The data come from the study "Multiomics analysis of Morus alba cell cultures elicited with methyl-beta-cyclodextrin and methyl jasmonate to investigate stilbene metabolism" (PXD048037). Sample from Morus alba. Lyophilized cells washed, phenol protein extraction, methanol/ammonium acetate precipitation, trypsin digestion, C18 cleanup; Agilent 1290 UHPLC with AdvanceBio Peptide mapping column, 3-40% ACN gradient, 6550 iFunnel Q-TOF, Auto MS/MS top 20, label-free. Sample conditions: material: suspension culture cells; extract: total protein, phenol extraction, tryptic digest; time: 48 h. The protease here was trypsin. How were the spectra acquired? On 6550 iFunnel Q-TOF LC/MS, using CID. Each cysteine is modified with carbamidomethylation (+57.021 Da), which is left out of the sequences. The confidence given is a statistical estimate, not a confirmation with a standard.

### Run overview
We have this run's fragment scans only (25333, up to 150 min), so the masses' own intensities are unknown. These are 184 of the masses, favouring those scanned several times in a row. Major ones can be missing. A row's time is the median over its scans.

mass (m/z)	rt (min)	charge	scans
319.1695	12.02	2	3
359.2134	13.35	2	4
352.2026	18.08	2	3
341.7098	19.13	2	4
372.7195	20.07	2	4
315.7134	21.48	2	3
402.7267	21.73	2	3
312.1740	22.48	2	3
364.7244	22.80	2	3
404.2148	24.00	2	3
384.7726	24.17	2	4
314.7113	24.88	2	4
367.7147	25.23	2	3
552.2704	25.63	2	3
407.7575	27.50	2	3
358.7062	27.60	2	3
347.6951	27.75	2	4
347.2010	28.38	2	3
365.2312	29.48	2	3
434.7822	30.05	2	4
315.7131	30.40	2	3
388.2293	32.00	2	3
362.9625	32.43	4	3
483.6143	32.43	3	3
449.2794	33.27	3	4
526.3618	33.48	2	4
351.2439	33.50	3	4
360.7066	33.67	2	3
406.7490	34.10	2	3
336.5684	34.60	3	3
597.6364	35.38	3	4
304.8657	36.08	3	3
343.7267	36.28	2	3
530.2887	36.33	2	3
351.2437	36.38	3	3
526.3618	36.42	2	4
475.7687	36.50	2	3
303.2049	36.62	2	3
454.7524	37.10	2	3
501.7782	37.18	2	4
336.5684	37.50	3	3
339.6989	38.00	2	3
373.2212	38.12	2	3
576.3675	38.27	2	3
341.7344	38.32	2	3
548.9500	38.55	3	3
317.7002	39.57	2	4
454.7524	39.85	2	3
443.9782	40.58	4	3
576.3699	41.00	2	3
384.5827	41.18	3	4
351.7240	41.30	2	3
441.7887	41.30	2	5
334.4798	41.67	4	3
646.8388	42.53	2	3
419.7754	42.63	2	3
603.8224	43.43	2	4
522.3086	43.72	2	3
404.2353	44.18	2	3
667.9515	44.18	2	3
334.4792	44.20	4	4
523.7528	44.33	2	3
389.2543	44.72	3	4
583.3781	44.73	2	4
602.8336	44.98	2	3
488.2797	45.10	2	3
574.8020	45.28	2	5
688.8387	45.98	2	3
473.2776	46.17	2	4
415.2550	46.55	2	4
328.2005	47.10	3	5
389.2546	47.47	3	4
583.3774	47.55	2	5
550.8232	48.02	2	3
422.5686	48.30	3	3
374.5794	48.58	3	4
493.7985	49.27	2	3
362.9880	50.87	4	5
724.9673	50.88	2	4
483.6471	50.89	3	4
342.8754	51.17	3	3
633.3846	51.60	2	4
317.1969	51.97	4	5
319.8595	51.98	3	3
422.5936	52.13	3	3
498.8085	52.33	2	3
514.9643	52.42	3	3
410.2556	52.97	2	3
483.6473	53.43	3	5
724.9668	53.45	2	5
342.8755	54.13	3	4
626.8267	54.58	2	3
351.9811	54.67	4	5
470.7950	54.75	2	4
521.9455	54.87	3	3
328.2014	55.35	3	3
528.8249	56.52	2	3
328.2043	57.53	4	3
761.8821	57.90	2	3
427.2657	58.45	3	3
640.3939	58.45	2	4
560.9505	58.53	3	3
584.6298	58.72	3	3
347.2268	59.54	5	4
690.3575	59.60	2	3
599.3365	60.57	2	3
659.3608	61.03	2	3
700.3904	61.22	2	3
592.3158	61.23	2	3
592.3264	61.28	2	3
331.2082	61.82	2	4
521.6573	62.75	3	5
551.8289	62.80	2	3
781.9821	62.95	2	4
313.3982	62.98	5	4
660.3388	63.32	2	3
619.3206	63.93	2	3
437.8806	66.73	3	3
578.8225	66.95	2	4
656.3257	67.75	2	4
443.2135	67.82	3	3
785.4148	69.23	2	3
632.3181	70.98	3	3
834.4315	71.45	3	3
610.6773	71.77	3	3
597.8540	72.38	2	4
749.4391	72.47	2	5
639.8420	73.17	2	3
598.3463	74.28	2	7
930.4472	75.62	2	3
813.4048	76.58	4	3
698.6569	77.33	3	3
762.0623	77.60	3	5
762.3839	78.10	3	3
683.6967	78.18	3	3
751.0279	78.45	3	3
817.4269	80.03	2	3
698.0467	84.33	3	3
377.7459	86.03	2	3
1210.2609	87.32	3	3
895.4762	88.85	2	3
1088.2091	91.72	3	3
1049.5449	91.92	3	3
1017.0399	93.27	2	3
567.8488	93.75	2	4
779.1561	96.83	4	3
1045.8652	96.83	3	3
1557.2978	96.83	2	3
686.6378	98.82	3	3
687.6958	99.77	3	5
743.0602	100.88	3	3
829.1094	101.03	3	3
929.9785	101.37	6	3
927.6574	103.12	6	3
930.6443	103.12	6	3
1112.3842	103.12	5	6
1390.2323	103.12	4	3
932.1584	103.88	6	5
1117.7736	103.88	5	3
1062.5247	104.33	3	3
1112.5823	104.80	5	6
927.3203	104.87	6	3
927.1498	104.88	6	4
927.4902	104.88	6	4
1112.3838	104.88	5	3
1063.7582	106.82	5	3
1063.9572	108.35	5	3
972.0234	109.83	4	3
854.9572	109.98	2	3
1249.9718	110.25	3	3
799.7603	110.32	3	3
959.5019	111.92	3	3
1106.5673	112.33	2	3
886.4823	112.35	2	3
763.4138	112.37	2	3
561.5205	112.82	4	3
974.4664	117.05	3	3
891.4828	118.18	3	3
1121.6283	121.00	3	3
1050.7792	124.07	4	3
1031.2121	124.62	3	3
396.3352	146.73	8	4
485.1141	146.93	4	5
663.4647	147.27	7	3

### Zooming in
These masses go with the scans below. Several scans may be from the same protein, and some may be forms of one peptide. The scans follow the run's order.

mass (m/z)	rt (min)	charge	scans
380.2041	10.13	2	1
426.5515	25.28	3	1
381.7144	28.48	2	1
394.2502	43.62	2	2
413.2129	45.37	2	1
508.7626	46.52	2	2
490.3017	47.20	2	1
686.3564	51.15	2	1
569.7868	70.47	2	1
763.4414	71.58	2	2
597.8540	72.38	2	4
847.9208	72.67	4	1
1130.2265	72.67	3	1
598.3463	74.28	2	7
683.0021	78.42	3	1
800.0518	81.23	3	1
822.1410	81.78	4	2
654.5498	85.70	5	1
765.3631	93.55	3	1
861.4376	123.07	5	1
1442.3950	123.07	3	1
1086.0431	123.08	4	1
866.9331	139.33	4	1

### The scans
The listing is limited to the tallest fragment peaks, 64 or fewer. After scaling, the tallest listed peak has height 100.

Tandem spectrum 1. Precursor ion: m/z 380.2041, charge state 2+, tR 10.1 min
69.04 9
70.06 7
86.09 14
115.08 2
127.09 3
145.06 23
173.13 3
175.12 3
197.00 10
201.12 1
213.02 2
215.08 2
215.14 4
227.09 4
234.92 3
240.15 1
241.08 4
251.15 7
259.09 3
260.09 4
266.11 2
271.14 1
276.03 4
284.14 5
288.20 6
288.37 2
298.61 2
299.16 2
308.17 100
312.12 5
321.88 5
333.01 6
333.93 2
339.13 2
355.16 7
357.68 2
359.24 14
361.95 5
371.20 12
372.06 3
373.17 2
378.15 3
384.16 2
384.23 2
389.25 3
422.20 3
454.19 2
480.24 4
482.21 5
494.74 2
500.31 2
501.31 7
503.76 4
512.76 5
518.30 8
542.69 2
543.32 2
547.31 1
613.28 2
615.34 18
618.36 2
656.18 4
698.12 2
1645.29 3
First choice: GSPETIR
Estimated confidence: 65%
Alternative assignments: GSPETLR [30%]
Protein: Catalase (A0A6G8IRL7, Morus alba)
Interpreted peaks for the first candidate:
175.12 → y1
288.20 → y2
389.25 → y3
518.30 → y4
615.34 → y5
308.17 → y5++
145.06 → b2
454.19 → b5-H2O
371.20 → precursor-H2O++
215.14 → int. TI
70.06 → immonium P
86.09 → immonium L/I

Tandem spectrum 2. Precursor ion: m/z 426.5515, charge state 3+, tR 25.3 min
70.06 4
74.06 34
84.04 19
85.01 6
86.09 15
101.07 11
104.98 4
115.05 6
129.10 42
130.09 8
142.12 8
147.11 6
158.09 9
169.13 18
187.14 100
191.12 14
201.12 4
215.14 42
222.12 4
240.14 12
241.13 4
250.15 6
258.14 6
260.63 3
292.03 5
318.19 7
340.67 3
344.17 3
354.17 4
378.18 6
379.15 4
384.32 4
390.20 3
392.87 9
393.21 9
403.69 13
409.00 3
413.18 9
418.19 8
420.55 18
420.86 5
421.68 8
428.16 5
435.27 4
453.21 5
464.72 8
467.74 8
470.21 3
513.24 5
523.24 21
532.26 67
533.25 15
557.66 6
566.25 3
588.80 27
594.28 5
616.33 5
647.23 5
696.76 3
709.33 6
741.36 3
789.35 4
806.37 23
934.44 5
First choice: TLEKPDGGEFGK
Estimated confidence: 99%
Protein: Aconitate hydratase (L484_026617, W9T0N0, Morus notabilis)
Interpreted peaks:
147.11 → y1
74.06 → y1++
594.28 → y6
709.33 → y7
806.37 → y8
403.69 → y8++
467.74 → y9++
532.26 → y10++
588.80 → y11++
392.87 → y11+++
215.14 → b2
130.09 → y1-NH3
789.35 → y8-NH3
523.24 → y10-H2O++
187.14 → a2
420.55 → precursor-H2O+++
70.06 → immonium P
84.04 → immonium E-H2O
86.09 → immonium L/I

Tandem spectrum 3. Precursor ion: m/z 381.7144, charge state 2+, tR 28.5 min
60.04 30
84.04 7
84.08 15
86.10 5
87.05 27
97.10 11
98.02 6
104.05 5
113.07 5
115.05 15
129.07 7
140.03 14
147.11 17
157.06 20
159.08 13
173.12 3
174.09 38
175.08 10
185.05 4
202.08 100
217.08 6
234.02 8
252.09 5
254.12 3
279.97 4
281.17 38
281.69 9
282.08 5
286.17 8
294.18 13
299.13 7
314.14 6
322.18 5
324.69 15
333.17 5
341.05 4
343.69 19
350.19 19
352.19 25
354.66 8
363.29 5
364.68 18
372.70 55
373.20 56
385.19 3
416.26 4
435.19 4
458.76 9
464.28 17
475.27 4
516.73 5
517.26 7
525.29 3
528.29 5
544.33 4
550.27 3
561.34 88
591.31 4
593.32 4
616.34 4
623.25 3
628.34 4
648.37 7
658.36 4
First choice: NSPGLFK
Estimated confidence: 40%
Alternative assignments: something unlisted [60%]
Protein: Patellin-3 (L484_008304, W9RNQ0, Morus notabilis), if the peptide is right
Interpreted peaks:
147.11 → y1
294.18 → y2
464.28 → y4
561.34 → y5
281.17 → y5++
648.37 → y6
324.69 → y6++
202.08 → b2
299.13 → b3
185.05 → b2-NH3
87.05 → a1
174.09 → a2
372.70 → precursor-H2O++
373.20 → precursor-NH3++
60.04 → immonium S
84.08 → immonium K-NH3
86.10 → immonium L/I

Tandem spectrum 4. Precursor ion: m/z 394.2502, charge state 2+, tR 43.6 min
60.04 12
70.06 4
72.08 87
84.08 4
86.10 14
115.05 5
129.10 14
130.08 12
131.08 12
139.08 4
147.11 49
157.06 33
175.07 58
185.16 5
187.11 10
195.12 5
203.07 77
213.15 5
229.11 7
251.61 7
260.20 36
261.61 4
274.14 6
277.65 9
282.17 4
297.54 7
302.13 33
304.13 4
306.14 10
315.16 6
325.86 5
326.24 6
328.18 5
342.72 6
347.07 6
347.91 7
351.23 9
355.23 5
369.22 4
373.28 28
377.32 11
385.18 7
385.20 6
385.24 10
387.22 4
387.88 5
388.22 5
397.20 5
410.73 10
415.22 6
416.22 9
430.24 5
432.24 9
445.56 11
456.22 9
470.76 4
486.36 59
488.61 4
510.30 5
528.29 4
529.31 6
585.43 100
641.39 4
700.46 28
First choice: SDVILLK
Estimated confidence: 99%
Protein: Patellin-3 (L484_008304, W9RNQ0, Morus notabilis)
Interpreted peaks:
147.11 → y1
260.20 → y2
373.28 → y3
486.36 → y4
585.43 → y5
700.46 → y6
203.07 → b2
302.13 → b3
415.22 → b4
641.39 → b6
129.10 → y1-H2O
130.08 → y1-NH3
397.20 → b4-H2O
510.30 → b5-H2O
60.04 → a1
175.07 → a2
274.14 → a3
387.22 → a4
385.24 → precursor-H2O++
72.08 → immonium V
86.10 → immonium L/I

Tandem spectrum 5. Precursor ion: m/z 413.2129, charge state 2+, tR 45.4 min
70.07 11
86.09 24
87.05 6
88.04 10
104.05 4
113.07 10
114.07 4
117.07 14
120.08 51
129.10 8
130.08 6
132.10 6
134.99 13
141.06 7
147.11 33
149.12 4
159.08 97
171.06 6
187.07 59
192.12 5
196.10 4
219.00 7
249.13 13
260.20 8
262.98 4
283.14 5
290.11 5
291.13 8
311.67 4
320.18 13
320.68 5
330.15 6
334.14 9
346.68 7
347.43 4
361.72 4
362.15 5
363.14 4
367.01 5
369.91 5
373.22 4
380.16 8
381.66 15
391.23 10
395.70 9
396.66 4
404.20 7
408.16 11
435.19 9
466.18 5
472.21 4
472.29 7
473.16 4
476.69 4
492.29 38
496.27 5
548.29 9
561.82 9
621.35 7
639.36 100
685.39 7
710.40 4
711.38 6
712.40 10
First choice: DAFTMIK
Estimated confidence: 99%
Protein: Patellin-3 (L484_008304, W9RNQ0, Morus notabilis)
Interpreted peaks:
147.11 → y1
260.20 → y2
391.23 → y3
492.29 → y4
639.36 → y5
320.18 → y5++
710.40 → y6
187.07 → b2
334.14 → b3
435.19 → b4
621.35 → y5-H2O
311.67 → y5-NH3++
159.08 → a2
404.20 → precursor-H2O++
380.16 → int. FTM
86.09 → immonium L/I
104.05 → immonium M
120.08 → immonium F

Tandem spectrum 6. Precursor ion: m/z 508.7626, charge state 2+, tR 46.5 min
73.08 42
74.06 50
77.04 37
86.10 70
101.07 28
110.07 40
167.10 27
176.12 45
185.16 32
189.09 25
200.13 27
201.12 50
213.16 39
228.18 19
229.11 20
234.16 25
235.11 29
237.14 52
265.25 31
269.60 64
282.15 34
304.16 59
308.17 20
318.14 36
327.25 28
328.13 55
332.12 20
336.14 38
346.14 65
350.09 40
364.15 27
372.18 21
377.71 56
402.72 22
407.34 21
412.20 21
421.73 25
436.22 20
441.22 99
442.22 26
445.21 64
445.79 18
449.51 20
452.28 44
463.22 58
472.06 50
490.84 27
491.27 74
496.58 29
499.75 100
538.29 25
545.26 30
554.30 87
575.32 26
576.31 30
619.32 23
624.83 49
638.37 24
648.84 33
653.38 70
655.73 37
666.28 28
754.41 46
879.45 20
First choice: [Formyl]-FSTVIHER
Estimated confidence: 90%
Protein: Catalase (A0A6G8IRL7, Morus alba)
Interpreted peaks:
304.16 → y2
441.22 → y3
554.30 → y4
653.38 → y5
754.41 → y6
377.71 → y6++
364.15 → b3
463.22 → b4
346.14 → b3-H2O
235.11 → a2
74.06 → immonium T
86.10 → immonium L/I
110.07 → immonium H

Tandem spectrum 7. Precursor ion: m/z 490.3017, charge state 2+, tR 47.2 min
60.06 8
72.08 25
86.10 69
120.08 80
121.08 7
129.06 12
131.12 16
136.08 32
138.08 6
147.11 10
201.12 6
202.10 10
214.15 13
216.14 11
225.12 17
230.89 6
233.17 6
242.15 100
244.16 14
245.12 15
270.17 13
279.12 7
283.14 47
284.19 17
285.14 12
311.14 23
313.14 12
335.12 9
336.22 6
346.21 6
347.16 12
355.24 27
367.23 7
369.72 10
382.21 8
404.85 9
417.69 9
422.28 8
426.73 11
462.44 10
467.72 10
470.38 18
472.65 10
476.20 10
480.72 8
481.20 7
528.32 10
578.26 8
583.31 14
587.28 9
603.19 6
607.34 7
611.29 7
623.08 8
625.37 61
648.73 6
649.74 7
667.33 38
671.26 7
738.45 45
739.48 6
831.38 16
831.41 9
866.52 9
First choice: LQLPVNAPK
Estimated confidence: 99%
Protein: Catalase (A0A6G8IRL7, Morus alba)
Interpreted peaks:
147.11 → y1
244.16 → y2
528.32 → y5
625.37 → y6
738.45 → y7
369.72 → y7++
866.52 → y8
242.15 → b2
355.24 → b3
225.12 → b2-NH3
214.15 → a2
283.14 → int. NAP
382.21 → int. PVNA
72.08 → immonium V
86.10 → immonium L/I

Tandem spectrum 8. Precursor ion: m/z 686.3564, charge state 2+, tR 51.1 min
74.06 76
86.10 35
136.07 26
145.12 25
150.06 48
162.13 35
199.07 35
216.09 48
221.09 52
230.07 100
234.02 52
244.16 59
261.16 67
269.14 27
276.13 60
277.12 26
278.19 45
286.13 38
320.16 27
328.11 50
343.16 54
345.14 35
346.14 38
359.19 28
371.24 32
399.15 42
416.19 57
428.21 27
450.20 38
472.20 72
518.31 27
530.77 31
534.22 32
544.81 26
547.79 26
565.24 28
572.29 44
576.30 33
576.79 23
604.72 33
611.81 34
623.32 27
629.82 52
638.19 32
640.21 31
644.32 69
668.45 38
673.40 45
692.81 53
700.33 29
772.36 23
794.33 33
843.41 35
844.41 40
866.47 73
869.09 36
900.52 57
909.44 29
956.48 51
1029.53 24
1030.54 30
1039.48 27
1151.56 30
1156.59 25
First choice: unidentified

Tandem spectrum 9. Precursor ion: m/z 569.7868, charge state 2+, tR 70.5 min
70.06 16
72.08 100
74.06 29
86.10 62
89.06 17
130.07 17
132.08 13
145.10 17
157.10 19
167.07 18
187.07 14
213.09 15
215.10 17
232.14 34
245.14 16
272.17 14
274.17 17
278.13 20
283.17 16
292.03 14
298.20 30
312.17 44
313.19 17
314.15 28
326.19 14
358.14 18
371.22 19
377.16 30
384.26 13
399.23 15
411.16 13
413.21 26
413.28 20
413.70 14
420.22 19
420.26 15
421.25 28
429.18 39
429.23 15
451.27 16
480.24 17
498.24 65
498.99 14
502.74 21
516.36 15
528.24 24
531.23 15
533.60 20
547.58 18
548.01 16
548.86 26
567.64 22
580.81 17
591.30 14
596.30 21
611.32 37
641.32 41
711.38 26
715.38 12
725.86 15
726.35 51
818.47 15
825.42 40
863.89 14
First choice: [Formyl]-WVDVLADHR
Estimated confidence: 90%
Protein: Catalase (A0A6G8IRL7, Morus alba)
Interpreted peaks:
312.17 → y2
498.24 → y4
611.32 → y5
825.42 → y7
413.21 → y7++
314.15 → b2
429.18 → b3
528.24 → b4
641.32 → b5
480.24 → y4-H2O
411.16 → b3-H2O
72.08 → immonium V
86.10 → immonium L/I

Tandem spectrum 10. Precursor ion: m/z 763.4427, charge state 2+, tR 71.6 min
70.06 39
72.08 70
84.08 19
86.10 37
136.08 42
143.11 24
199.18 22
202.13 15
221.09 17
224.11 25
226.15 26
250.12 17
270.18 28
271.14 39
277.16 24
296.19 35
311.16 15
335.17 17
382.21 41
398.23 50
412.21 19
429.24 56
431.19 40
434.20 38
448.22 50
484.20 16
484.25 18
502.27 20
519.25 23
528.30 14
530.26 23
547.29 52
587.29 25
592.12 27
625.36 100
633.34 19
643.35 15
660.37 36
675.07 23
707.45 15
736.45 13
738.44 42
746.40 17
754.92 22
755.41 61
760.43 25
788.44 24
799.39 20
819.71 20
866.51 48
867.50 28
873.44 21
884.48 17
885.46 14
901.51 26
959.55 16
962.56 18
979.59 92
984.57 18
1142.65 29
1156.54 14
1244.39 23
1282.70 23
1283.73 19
Compared with scan 7, this peptide measures about 546.28 Da heavier. Shared peaks include scan 7's y6, y7 and y8. Moved by the same mass: that scan's b2 to 788.44 (b7 here), b3 to 901.51 (b8 here).
First choice: IGVNYLQLPVNAPK
Estimated confidence: 99%
Protein: Catalase (A0A6G8IRL7, Morus alba)
Interpreted peaks:
429.24 → y4
625.36 → y6
738.44 → y7
866.51 → y8
979.59 → y9
1142.65 → y10
270.18 → b3
547.29 → b5
660.37 → b6
788.44 → b7
901.51 → b8
1282.70 → b12
226.15 → y2-H2O
962.56 → y9-NH3
530.26 → b5-NH3
643.35 → b6-NH3
884.48 → b8-NH3
760.43 → a7
754.92 → precursor-NH3++
271.14 → int. GVN
277.16 → int. YL
382.21 → int. PVNA
72.08 → immonium V
84.08 → immonium K-NH3
86.10 → immonium L/I
136.08 → immonium Y

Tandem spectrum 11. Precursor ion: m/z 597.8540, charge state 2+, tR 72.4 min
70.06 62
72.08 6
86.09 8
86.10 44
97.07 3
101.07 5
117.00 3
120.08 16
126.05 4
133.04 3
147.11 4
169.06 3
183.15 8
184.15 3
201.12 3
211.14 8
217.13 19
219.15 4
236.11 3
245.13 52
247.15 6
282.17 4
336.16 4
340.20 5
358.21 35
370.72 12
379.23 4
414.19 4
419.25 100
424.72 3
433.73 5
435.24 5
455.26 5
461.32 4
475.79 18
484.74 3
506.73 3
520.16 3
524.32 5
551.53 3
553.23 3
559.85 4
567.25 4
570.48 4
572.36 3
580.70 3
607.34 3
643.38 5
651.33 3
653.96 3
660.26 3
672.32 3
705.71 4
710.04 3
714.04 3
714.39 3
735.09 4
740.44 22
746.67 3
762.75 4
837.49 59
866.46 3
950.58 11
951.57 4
First choice: FPLPPAIINGR
Estimated confidence: 99%
Protein: Catalase (A0A6G8IRL7, Morus alba)
Interpreted peaks:
572.36 → y5
643.38 → y6
740.44 → y7
370.72 → y7++
837.49 → y8
419.25 → y8++
950.58 → y9
475.79 → y9++
524.32 → y10++
245.13 → b2
358.21 → b3
455.26 → b4
340.20 → b3-H2O
217.13 → a2
183.15 → int. PL-CO
211.14 → int. PL
70.06 → immonium P
86.10 → immonium L/I
120.08 → immonium F

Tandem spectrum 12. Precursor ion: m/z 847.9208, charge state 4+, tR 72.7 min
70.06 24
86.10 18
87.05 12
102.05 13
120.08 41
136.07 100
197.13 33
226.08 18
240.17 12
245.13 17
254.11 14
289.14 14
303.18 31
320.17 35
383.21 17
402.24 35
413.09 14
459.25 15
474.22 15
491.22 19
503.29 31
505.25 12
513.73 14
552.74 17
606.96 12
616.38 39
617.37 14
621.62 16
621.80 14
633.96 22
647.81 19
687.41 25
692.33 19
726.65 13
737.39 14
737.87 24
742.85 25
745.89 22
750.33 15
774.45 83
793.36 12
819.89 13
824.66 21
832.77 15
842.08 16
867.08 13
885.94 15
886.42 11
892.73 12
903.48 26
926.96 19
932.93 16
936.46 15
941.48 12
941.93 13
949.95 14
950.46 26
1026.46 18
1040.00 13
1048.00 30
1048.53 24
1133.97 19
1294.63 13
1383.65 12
First choice: YRPSSSFNSPFLTTNAGAPVYNNESALTVGAR
Estimated confidence: 90%
Protein: Catalase (A0A6G8IRL7, Morus alba)
Interpreted peaks:
303.18 → y3
402.24 → y4
503.29 → y5
616.38 → y6
687.41 → y7
774.45 → y8
903.48 → y9
1294.63 → y12
647.81 → y12++
745.89 → y14++
320.17 → b2
1026.46 → b9
513.73 → b9++
1383.65 → b12
692.33 → b12++
742.85 → b13++
885.94 → b16++
949.95 → b18++
1048.00 → b20++
197.13 → int. PV
245.13 → int. PF
70.06 → immonium P
86.10 → immonium L/I
87.05 → immonium N
120.08 → immonium F
136.07 → immonium Y
950.46 → b18++ isotope

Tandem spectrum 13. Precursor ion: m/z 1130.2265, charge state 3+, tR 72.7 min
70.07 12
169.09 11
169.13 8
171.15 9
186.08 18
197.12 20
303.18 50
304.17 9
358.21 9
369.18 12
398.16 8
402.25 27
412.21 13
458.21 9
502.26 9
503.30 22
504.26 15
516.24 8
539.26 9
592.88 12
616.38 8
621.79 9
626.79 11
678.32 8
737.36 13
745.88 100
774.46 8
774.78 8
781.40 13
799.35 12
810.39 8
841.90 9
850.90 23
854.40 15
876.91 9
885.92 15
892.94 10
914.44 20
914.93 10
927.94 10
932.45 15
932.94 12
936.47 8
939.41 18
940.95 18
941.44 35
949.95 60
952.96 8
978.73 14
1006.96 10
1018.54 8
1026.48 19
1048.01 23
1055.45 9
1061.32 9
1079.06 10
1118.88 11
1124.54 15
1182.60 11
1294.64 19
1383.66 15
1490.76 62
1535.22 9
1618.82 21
Same neutral mass as scan 12, at another charge and at about the same time. Recurring here: scan 12's b20++, y3, y4, y5, y6, y8, y12 and y14++.
First choice: YRPSSSFNSPFLTTNAGAPVYNNESALTVGAR
Estimated confidence: 90%
Protein: Catalase (A0A6G8IRL7, Morus alba)
Interpreted peaks:
303.18 → y3
402.25 → y4
503.30 → y5
616.38 → y6
774.46 → y8
1294.64 → y12
1490.76 → y14
745.88 → y14++
781.40 → y15++
1618.82 → y16
1535.22 → y30++
504.26 → b4
678.32 → b6
939.41 → b8
1026.48 → b9
1383.66 → b12
885.92 → b16++
914.44 → b17++
949.95 → b18++
1048.01 → b20++
737.36 → y14-NH3++
626.79 → b11-H2O++
841.90 → b15-NH3++
876.91 → b16-H2O++
940.95 → b18-H2O++
941.44 → b18-NH3++
1124.54 → precursor-NH3+++
358.21 → int. PFL
70.07 → immonium P

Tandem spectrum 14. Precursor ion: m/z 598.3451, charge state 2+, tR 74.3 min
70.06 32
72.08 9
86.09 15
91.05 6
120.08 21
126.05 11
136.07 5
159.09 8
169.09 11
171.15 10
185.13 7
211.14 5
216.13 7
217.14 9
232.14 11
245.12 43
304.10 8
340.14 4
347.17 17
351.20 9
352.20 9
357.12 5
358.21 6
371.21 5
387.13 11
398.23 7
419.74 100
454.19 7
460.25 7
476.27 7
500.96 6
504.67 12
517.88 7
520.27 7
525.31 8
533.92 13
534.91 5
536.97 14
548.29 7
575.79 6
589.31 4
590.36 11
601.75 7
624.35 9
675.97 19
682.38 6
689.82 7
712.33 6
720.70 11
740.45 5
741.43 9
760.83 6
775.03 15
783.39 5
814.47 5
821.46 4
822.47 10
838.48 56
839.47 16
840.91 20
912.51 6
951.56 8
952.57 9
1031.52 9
Compared with scan 11, the neutral mass is about 0.98 Da heavier. Shared peaks include that scan's b2 and b3. Shifted by that mass, divided by the ion's charge: that scan's y7 to 741.43, y7++ to 371.21, y8 to 838.48, y8++ to 419.74, y9 to 951.56.
First choice: FPLPPAIIN[Deamidated]GR
Estimated confidence: 98%
Protein: Catalase (A0A6G8IRL7, Morus alba)
Interpreted peaks:
232.14 → y2
347.17 → y3
460.25 → y4
741.43 → y7
371.21 → y7++
838.48 → y8
419.74 → y8++
951.56 → y9
245.12 → b2
358.21 → b3
821.46 → y8-NH3
217.14 → a2
185.13 → int. AI
70.06 → immonium P
86.09 → immonium L/I
120.08 → immonium F
952.57 → y9 isotope

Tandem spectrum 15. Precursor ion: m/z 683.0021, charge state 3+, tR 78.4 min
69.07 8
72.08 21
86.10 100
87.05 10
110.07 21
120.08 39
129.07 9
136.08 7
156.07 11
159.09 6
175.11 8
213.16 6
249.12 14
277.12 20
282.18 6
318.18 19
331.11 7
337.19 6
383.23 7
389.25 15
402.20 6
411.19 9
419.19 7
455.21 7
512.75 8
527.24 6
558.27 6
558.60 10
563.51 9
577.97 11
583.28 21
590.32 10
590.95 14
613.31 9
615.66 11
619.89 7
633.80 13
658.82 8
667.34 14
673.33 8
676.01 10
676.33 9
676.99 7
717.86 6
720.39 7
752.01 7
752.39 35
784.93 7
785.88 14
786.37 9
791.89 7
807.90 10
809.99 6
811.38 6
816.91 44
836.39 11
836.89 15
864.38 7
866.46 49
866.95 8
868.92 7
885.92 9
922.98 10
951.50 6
First choice: FEVTHDVSHLTCADFLR
Estimated confidence: 45%
Alternative assignments: something unlisted [55%]
Protein: Catalase (A0A6G8IRL7, Morus alba), if the peptide is right
Interpreted peaks:
175.11 → y1
785.88 → y13++
836.39 → y14++
885.92 → y15++
590.95 → y15+++
277.12 → b2
583.28 → b10++
633.80 → b11++
558.27 → y9-NH3++
249.12 → a2
676.99 → precursor-H2O+++
72.08 → immonium V
86.10 → immonium L/I
110.07 → immonium H
120.08 → immonium F
836.89 → y14++ isotope

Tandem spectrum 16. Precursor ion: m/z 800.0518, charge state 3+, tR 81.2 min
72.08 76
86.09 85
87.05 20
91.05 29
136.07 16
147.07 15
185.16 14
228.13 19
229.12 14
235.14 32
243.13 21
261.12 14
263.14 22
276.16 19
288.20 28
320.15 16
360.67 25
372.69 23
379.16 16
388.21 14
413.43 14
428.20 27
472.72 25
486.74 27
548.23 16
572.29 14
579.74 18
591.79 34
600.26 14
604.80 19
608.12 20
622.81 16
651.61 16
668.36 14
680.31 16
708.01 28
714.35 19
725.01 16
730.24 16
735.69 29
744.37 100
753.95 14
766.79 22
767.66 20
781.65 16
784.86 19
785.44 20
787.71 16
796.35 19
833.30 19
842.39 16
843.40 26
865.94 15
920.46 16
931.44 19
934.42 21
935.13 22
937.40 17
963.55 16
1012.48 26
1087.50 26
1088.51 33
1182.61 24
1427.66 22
First choice: VYSSYLELNLEDVEPCVSGPK
Estimated confidence: 90%
Protein: Aconitate hydratase (L484_026617, W9T0N0, Morus notabilis)
Interpreted peaks:
388.21 → y4
744.37 → y7
372.69 → y7++
486.74 → y9++
1087.50 → y10
843.40 → y15++
263.14 → b2
600.26 → b5
842.39 → b7
1182.61 → b10
428.20 → y8-H2O++
235.14 → a2
72.08 → immonium V
86.09 → immonium L/I
87.05 → immonium N
136.07 → immonium Y

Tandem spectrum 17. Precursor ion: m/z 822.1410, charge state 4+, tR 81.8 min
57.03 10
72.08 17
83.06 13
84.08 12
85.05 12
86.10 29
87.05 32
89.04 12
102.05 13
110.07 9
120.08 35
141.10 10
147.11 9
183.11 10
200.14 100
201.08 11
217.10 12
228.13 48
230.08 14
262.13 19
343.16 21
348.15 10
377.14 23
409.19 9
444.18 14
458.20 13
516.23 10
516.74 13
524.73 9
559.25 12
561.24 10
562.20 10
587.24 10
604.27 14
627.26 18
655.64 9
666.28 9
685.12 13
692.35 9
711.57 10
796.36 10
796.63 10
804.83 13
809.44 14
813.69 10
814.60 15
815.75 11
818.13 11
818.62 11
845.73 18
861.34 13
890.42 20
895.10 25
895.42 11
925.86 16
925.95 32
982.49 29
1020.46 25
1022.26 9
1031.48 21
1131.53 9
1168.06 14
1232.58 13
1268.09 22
First choice: NIDNFFAENEQLAMNPAHVVPGIHYSDDK
Estimated confidence: 90%
Protein: Catalase (A0A6G8IRL7, Morus alba)
Interpreted peaks:
147.11 → y1
627.26 → y5
1031.48 → y9
516.23 → y9++
890.42 → y16++
925.95 → y17++
982.49 → y18++
1168.06 → y21++
1232.58 → y22++
1268.09 → y23++
845.73 → y23+++
228.13 → b2
343.16 → b3
604.27 → b5
587.24 → b5-NH3
87.05 → a1
200.14 → a2
348.15 → int. FAE
377.14 → int. DNF
409.19 → int. NFF
72.08 → immonium V
86.10 → immonium L/I
102.05 → immonium E
110.07 → immonium H
120.08 → immonium F

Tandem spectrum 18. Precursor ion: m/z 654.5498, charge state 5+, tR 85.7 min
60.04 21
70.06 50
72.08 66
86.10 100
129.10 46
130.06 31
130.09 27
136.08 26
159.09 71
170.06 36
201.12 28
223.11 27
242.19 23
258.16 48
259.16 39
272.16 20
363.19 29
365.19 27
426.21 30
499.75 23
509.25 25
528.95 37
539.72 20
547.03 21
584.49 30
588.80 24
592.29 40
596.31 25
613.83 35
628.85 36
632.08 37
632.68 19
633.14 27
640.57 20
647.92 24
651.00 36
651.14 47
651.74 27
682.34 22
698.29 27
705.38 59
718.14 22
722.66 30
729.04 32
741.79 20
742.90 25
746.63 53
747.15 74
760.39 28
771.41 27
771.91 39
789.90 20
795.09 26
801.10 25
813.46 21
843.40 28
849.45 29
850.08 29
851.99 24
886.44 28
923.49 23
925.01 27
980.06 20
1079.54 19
First choice: WVDVLADHRVTHEVRSIWISYLTQTDK selected as M+1
Estimated confidence: 60%
Alternative assignments: something unlisted [40%]
Protein: Catalase (A0A6G8IRL7, Morus alba), if the peptide is right
Interpreted peaks:
363.19 → y3
592.29 → y5
705.38 → y6
923.49 → y23+++
596.31 → b10++
130.09 → y1-NH3
426.21 → y7-NH3++
258.16 → a2
60.04 → immonium S
72.08 → immonium V
86.10 → immonium L/I
136.08 → immonium Y
159.09 → immonium W

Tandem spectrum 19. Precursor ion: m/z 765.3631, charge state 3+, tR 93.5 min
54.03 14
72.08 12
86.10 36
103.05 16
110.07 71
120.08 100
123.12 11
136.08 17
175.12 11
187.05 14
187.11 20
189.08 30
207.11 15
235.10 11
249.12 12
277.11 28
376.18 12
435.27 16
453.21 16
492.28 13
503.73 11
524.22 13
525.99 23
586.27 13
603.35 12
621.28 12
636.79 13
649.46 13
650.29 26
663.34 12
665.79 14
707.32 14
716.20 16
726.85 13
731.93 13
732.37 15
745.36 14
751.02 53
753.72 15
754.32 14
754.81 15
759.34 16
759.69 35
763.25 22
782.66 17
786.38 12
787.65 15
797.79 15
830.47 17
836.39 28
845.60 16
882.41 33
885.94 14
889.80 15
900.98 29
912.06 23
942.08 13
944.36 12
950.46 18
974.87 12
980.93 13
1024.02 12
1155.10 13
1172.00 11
First choice: [Carbamyl]-GFFEVTHDVSHLTCADFLR
Estimated confidence: 35%
Alternative assignments: something unlisted [65%]
Protein: Catalase (A0A6G8IRL7, Morus alba), if the peptide is right
Interpreted peaks:
175.12 → y1
435.27 → y3
882.41 → y7
836.39 → y14++
885.94 → y15++
950.46 → y16++
524.22 → b4
650.29 → b11++
759.69 → precursor-NH3+++
376.18 → int. FEV
453.21 → int. VTHD
72.08 → immonium V
86.10 → immonium L/I
110.07 → immonium H
120.08 → immonium F

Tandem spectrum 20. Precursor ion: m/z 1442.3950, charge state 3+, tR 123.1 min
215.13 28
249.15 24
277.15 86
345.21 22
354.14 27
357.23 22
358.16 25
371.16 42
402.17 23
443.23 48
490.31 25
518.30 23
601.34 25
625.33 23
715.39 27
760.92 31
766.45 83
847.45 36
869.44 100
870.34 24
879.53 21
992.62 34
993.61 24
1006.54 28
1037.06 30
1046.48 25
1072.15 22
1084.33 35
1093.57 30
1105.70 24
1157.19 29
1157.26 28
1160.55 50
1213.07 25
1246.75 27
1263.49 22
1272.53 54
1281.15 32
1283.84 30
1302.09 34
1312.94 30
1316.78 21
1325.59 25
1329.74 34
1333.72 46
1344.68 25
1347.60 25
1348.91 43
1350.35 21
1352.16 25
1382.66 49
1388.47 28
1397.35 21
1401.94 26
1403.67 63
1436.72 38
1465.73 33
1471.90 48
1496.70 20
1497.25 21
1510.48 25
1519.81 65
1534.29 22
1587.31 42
First choice: LYIQTLDPADEDKFDFDILDTTTIWPEDLIPLQPVGR plus a sodium ion in place of a proton (+21.982 Da), site not determined
Estimated confidence: 40%
Alternative assignments: something unlisted [60%]
Protein: Catalase (A0A6G8IRL7, Morus alba), if the peptide is right
Interpreted peaks:
766.45 → y7
879.53 → y8
992.62 → y9
1333.72 → y12
1519.81 → y13
1093.57 → y19++
1281.15 → y22++
277.15 → b2
518.30 → b4
847.45 → b7
1403.67 → b24++
1496.70 → b25++
601.34 → b5-H2O
715.39 → b6-NH3
1436.72 → precursor-NH3+++
358.16 → int. EDL

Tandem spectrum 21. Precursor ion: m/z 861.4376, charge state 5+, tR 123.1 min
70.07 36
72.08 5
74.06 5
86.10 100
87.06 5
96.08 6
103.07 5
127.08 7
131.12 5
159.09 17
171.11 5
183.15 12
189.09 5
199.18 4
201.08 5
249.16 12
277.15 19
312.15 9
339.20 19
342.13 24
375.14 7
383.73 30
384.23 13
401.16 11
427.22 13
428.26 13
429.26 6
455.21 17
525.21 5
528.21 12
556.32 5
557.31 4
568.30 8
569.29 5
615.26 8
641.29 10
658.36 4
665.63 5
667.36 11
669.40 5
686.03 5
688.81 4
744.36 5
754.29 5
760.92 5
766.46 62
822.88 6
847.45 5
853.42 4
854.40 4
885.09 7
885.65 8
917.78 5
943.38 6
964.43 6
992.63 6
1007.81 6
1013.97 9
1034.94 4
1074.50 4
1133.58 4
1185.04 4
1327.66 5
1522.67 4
First choice: LYIQTLDPADEDKFDFDILDTTTIWPEDLIPLQPVGR
Estimated confidence: 60%
Alternative assignments: something unlisted [40%]
Protein: Catalase (A0A6G8IRL7, Morus alba), if the peptide is right
Interpreted peaks:
428.26 → y4
556.32 → y5
669.40 → y6
766.46 → y7
383.73 → y7++
992.63 → y9
277.15 → b2
847.45 → b7
1013.97 → b17++
658.36 → y12-H2O++
249.16 → a2
339.20 → int. PLQ
342.13 → int. PED
427.22 → int. TLDP
528.21 → int. WPED
568.30 → int. PEDLI
70.07 → immonium P
72.08 → immonium V
74.06 → immonium T
86.10 → immonium L/I
159.09 → immonium W

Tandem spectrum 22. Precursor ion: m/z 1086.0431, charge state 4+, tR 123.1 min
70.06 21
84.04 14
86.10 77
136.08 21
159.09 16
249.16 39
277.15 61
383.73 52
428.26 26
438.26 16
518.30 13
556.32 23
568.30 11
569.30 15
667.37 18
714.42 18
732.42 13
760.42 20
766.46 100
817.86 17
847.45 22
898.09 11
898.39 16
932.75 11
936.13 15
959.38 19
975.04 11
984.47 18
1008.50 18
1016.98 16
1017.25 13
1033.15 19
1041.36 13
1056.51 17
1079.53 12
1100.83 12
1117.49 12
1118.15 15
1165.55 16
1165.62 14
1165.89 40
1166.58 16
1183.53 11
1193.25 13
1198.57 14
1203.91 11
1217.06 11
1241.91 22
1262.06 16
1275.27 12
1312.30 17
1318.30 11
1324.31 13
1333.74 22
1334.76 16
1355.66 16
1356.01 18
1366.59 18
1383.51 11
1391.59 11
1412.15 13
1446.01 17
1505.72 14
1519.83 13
First choice: LYIQTLDPADEDKFDFDILDTTTIWPEDLIPLQPVGR with a potassium ion in place of a proton (+37.956 Da); the site is not settled
Estimated confidence: 40%
Alternative assignments: something unlisted [60%]
Protein: Catalase (A0A6G8IRL7, Morus alba), if the peptide is right
Interpreted peaks:
428.26 → y4
556.32 → y5
766.46 → y7
383.73 → y7++
1333.74 → y12
667.37 → y12++
1519.83 → y13
760.42 → y13++
1165.55 → y30+++
1203.91 → y31+++
1275.27 → y33+++
1355.66 → y35+++
277.15 → b2
518.30 → b4
732.42 → b6
847.45 → b7
714.42 → b6-H2O
249.16 → a2
568.30 → int. PEDLI
70.06 → immonium P
84.04 → immonium E-H2O
86.10 → immonium L/I
136.08 → immonium Y
159.09 → immonium W

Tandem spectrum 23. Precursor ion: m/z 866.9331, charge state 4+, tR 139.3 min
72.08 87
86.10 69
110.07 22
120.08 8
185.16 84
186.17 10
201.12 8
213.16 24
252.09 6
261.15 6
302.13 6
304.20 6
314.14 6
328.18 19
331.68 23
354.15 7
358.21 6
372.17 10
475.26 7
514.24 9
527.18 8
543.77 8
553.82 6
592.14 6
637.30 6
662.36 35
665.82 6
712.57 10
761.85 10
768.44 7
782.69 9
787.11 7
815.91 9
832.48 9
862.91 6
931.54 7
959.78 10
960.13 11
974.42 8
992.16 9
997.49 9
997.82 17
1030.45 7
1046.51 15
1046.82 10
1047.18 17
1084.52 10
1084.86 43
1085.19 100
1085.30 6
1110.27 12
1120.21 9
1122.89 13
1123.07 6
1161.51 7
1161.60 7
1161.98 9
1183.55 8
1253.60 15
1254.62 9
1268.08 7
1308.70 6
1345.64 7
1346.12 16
First choice: VLDFLSFHPESMLTFAWLFDDVGIPINYR, carrying a sodium ion in place of a proton (+21.982 Da) at an undetermined site
Estimated confidence: 40%
Alternative assignments: something unlisted [60%]
Protein: Catalase (A0A6G8IRL7, Morus alba), if the peptide is right
Interpreted peaks:
662.36 → y5
331.68 → y5++
832.48 → y7
931.54 → y8
665.82 → y11++
1253.60 → y21++
959.78 → y24+++
997.49 → y25+++
1046.51 → y26+++
1084.86 → y27+++
213.16 → b2
328.18 → b3
475.26 → b4
1345.64 → b23++
1254.62 → b11-H2O
185.16 → a2
314.14 → int. PES
372.17 → int. SFH
72.08 → immonium V
86.10 → immonium L/I
110.07 → immonium H
120.08 → immonium F
997.82 → y25+++ isotope
1085.19 → y27+++ isotope

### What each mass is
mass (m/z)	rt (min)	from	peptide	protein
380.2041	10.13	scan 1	GSPETIR (I or L uncertain)	Catalase (A0A6G8IRL7)
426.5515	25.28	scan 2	TLEKPDGGEFGK	Aconitate hydratase (W9T0N0)
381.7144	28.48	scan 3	NSPGLFK (only a guess)	Patellin-3 (W9RNQ0), if the peptide is right
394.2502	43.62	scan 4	SDVILLK	Patellin-3 (W9RNQ0)
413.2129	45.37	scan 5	DAFTMIK	Patellin-3 (W9RNQ0)
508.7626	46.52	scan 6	[Formyl]-FSTVIHER	Catalase (A0A6G8IRL7)
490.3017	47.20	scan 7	LQLPVNAPK	Catalase (A0A6G8IRL7)
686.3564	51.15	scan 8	not assigned	-
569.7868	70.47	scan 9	[Formyl]-WVDVLADHR	Catalase (A0A6G8IRL7)
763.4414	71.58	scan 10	IGVNYLQLPVNAPK	Catalase (A0A6G8IRL7)
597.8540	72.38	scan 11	FPLPPAIINGR	Catalase (A0A6G8IRL7)
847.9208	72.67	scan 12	YRPSSSFNSPFLTTNAGAPVYNNESALTVGAR	Catalase (A0A6G8IRL7)
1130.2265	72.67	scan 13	YRPSSSFNSPFLTTNAGAPVYNNESALTVGAR	Catalase (A0A6G8IRL7)
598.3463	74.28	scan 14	FPLPPAIIN[Deamidated]GR	Catalase (A0A6G8IRL7)
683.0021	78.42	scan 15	FEVTHDVSHLTCADFLR (only a guess)	Catalase (A0A6G8IRL7), if the peptide is right
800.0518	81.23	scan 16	VYSSYLELNLEDVEPCVSGPK	Aconitate hydratase (W9T0N0)
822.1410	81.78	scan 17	NIDNFFAENEQLAMNPAHVVPGIHYSDDK	Catalase (A0A6G8IRL7)
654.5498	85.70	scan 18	WVDVLADHRVTHEVRSIWISYLTQTDK selected as M+1 (uncertain)	Catalase (A0A6G8IRL7), if the peptide is right
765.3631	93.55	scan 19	[Carbamyl]-GFFEVTHDVSHLTCADFLR (only a guess)	Catalase (A0A6G8IRL7), if the peptide is right
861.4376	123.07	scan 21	LYIQTLDPADEDKFDFDILDTTTIWPEDLIPLQPVGR (uncertain)	Catalase (A0A6G8IRL7), if the peptide is right
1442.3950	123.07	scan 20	LYIQTLDPADEDKFDFDILDTTTIWPEDLIPLQPVGR with a sodium ion in place of a proton (+21.982 Da); the site is not settled (only a guess)	Catalase (A0A6G8IRL7), if the peptide is right
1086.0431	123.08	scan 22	LYIQTLDPADEDKFDFDILDTTTIWPEDLIPLQPVGR plus a potassium ion in place of a proton (+37.956 Da), site not determined (only a guess)	Catalase (A0A6G8IRL7), if the peptide is right
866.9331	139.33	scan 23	VLDFLSFHPESMLTFAWLFDDVGIPINYR plus a sodium ion in place of a proton (+21.982 Da), site not determined (only a guess)	Catalase (A0A6G8IRL7), if the peptide is right

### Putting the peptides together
- Scans 1, 6, 7, 9, 10, 11, 12, 13, 14 and 17: 8 peptides of Catalase (A0A6G8IRL7, Morus alba). These scans cover residues 6-37, 103-117, 311-339, 356-369, 406-416 and 450-458 of its 492 residues. Scans 15, 18, 19, 20, 21, 22 and 23 may belong here too.
- Scans 2 and 16: 2 peptides of Aconitate hydratase (L484_026617, W9T0N0, Morus notabilis). These scans cover residues 73-84 and 418-438 of its 977 residues.
- Scans 4 and 5: 2 peptides of Patellin-3 (L484_008304, W9RNQ0, Morus notabilis). These scans cover residues 309-315 and 326-332 of its 635 residues. Scan 3 may belong here too.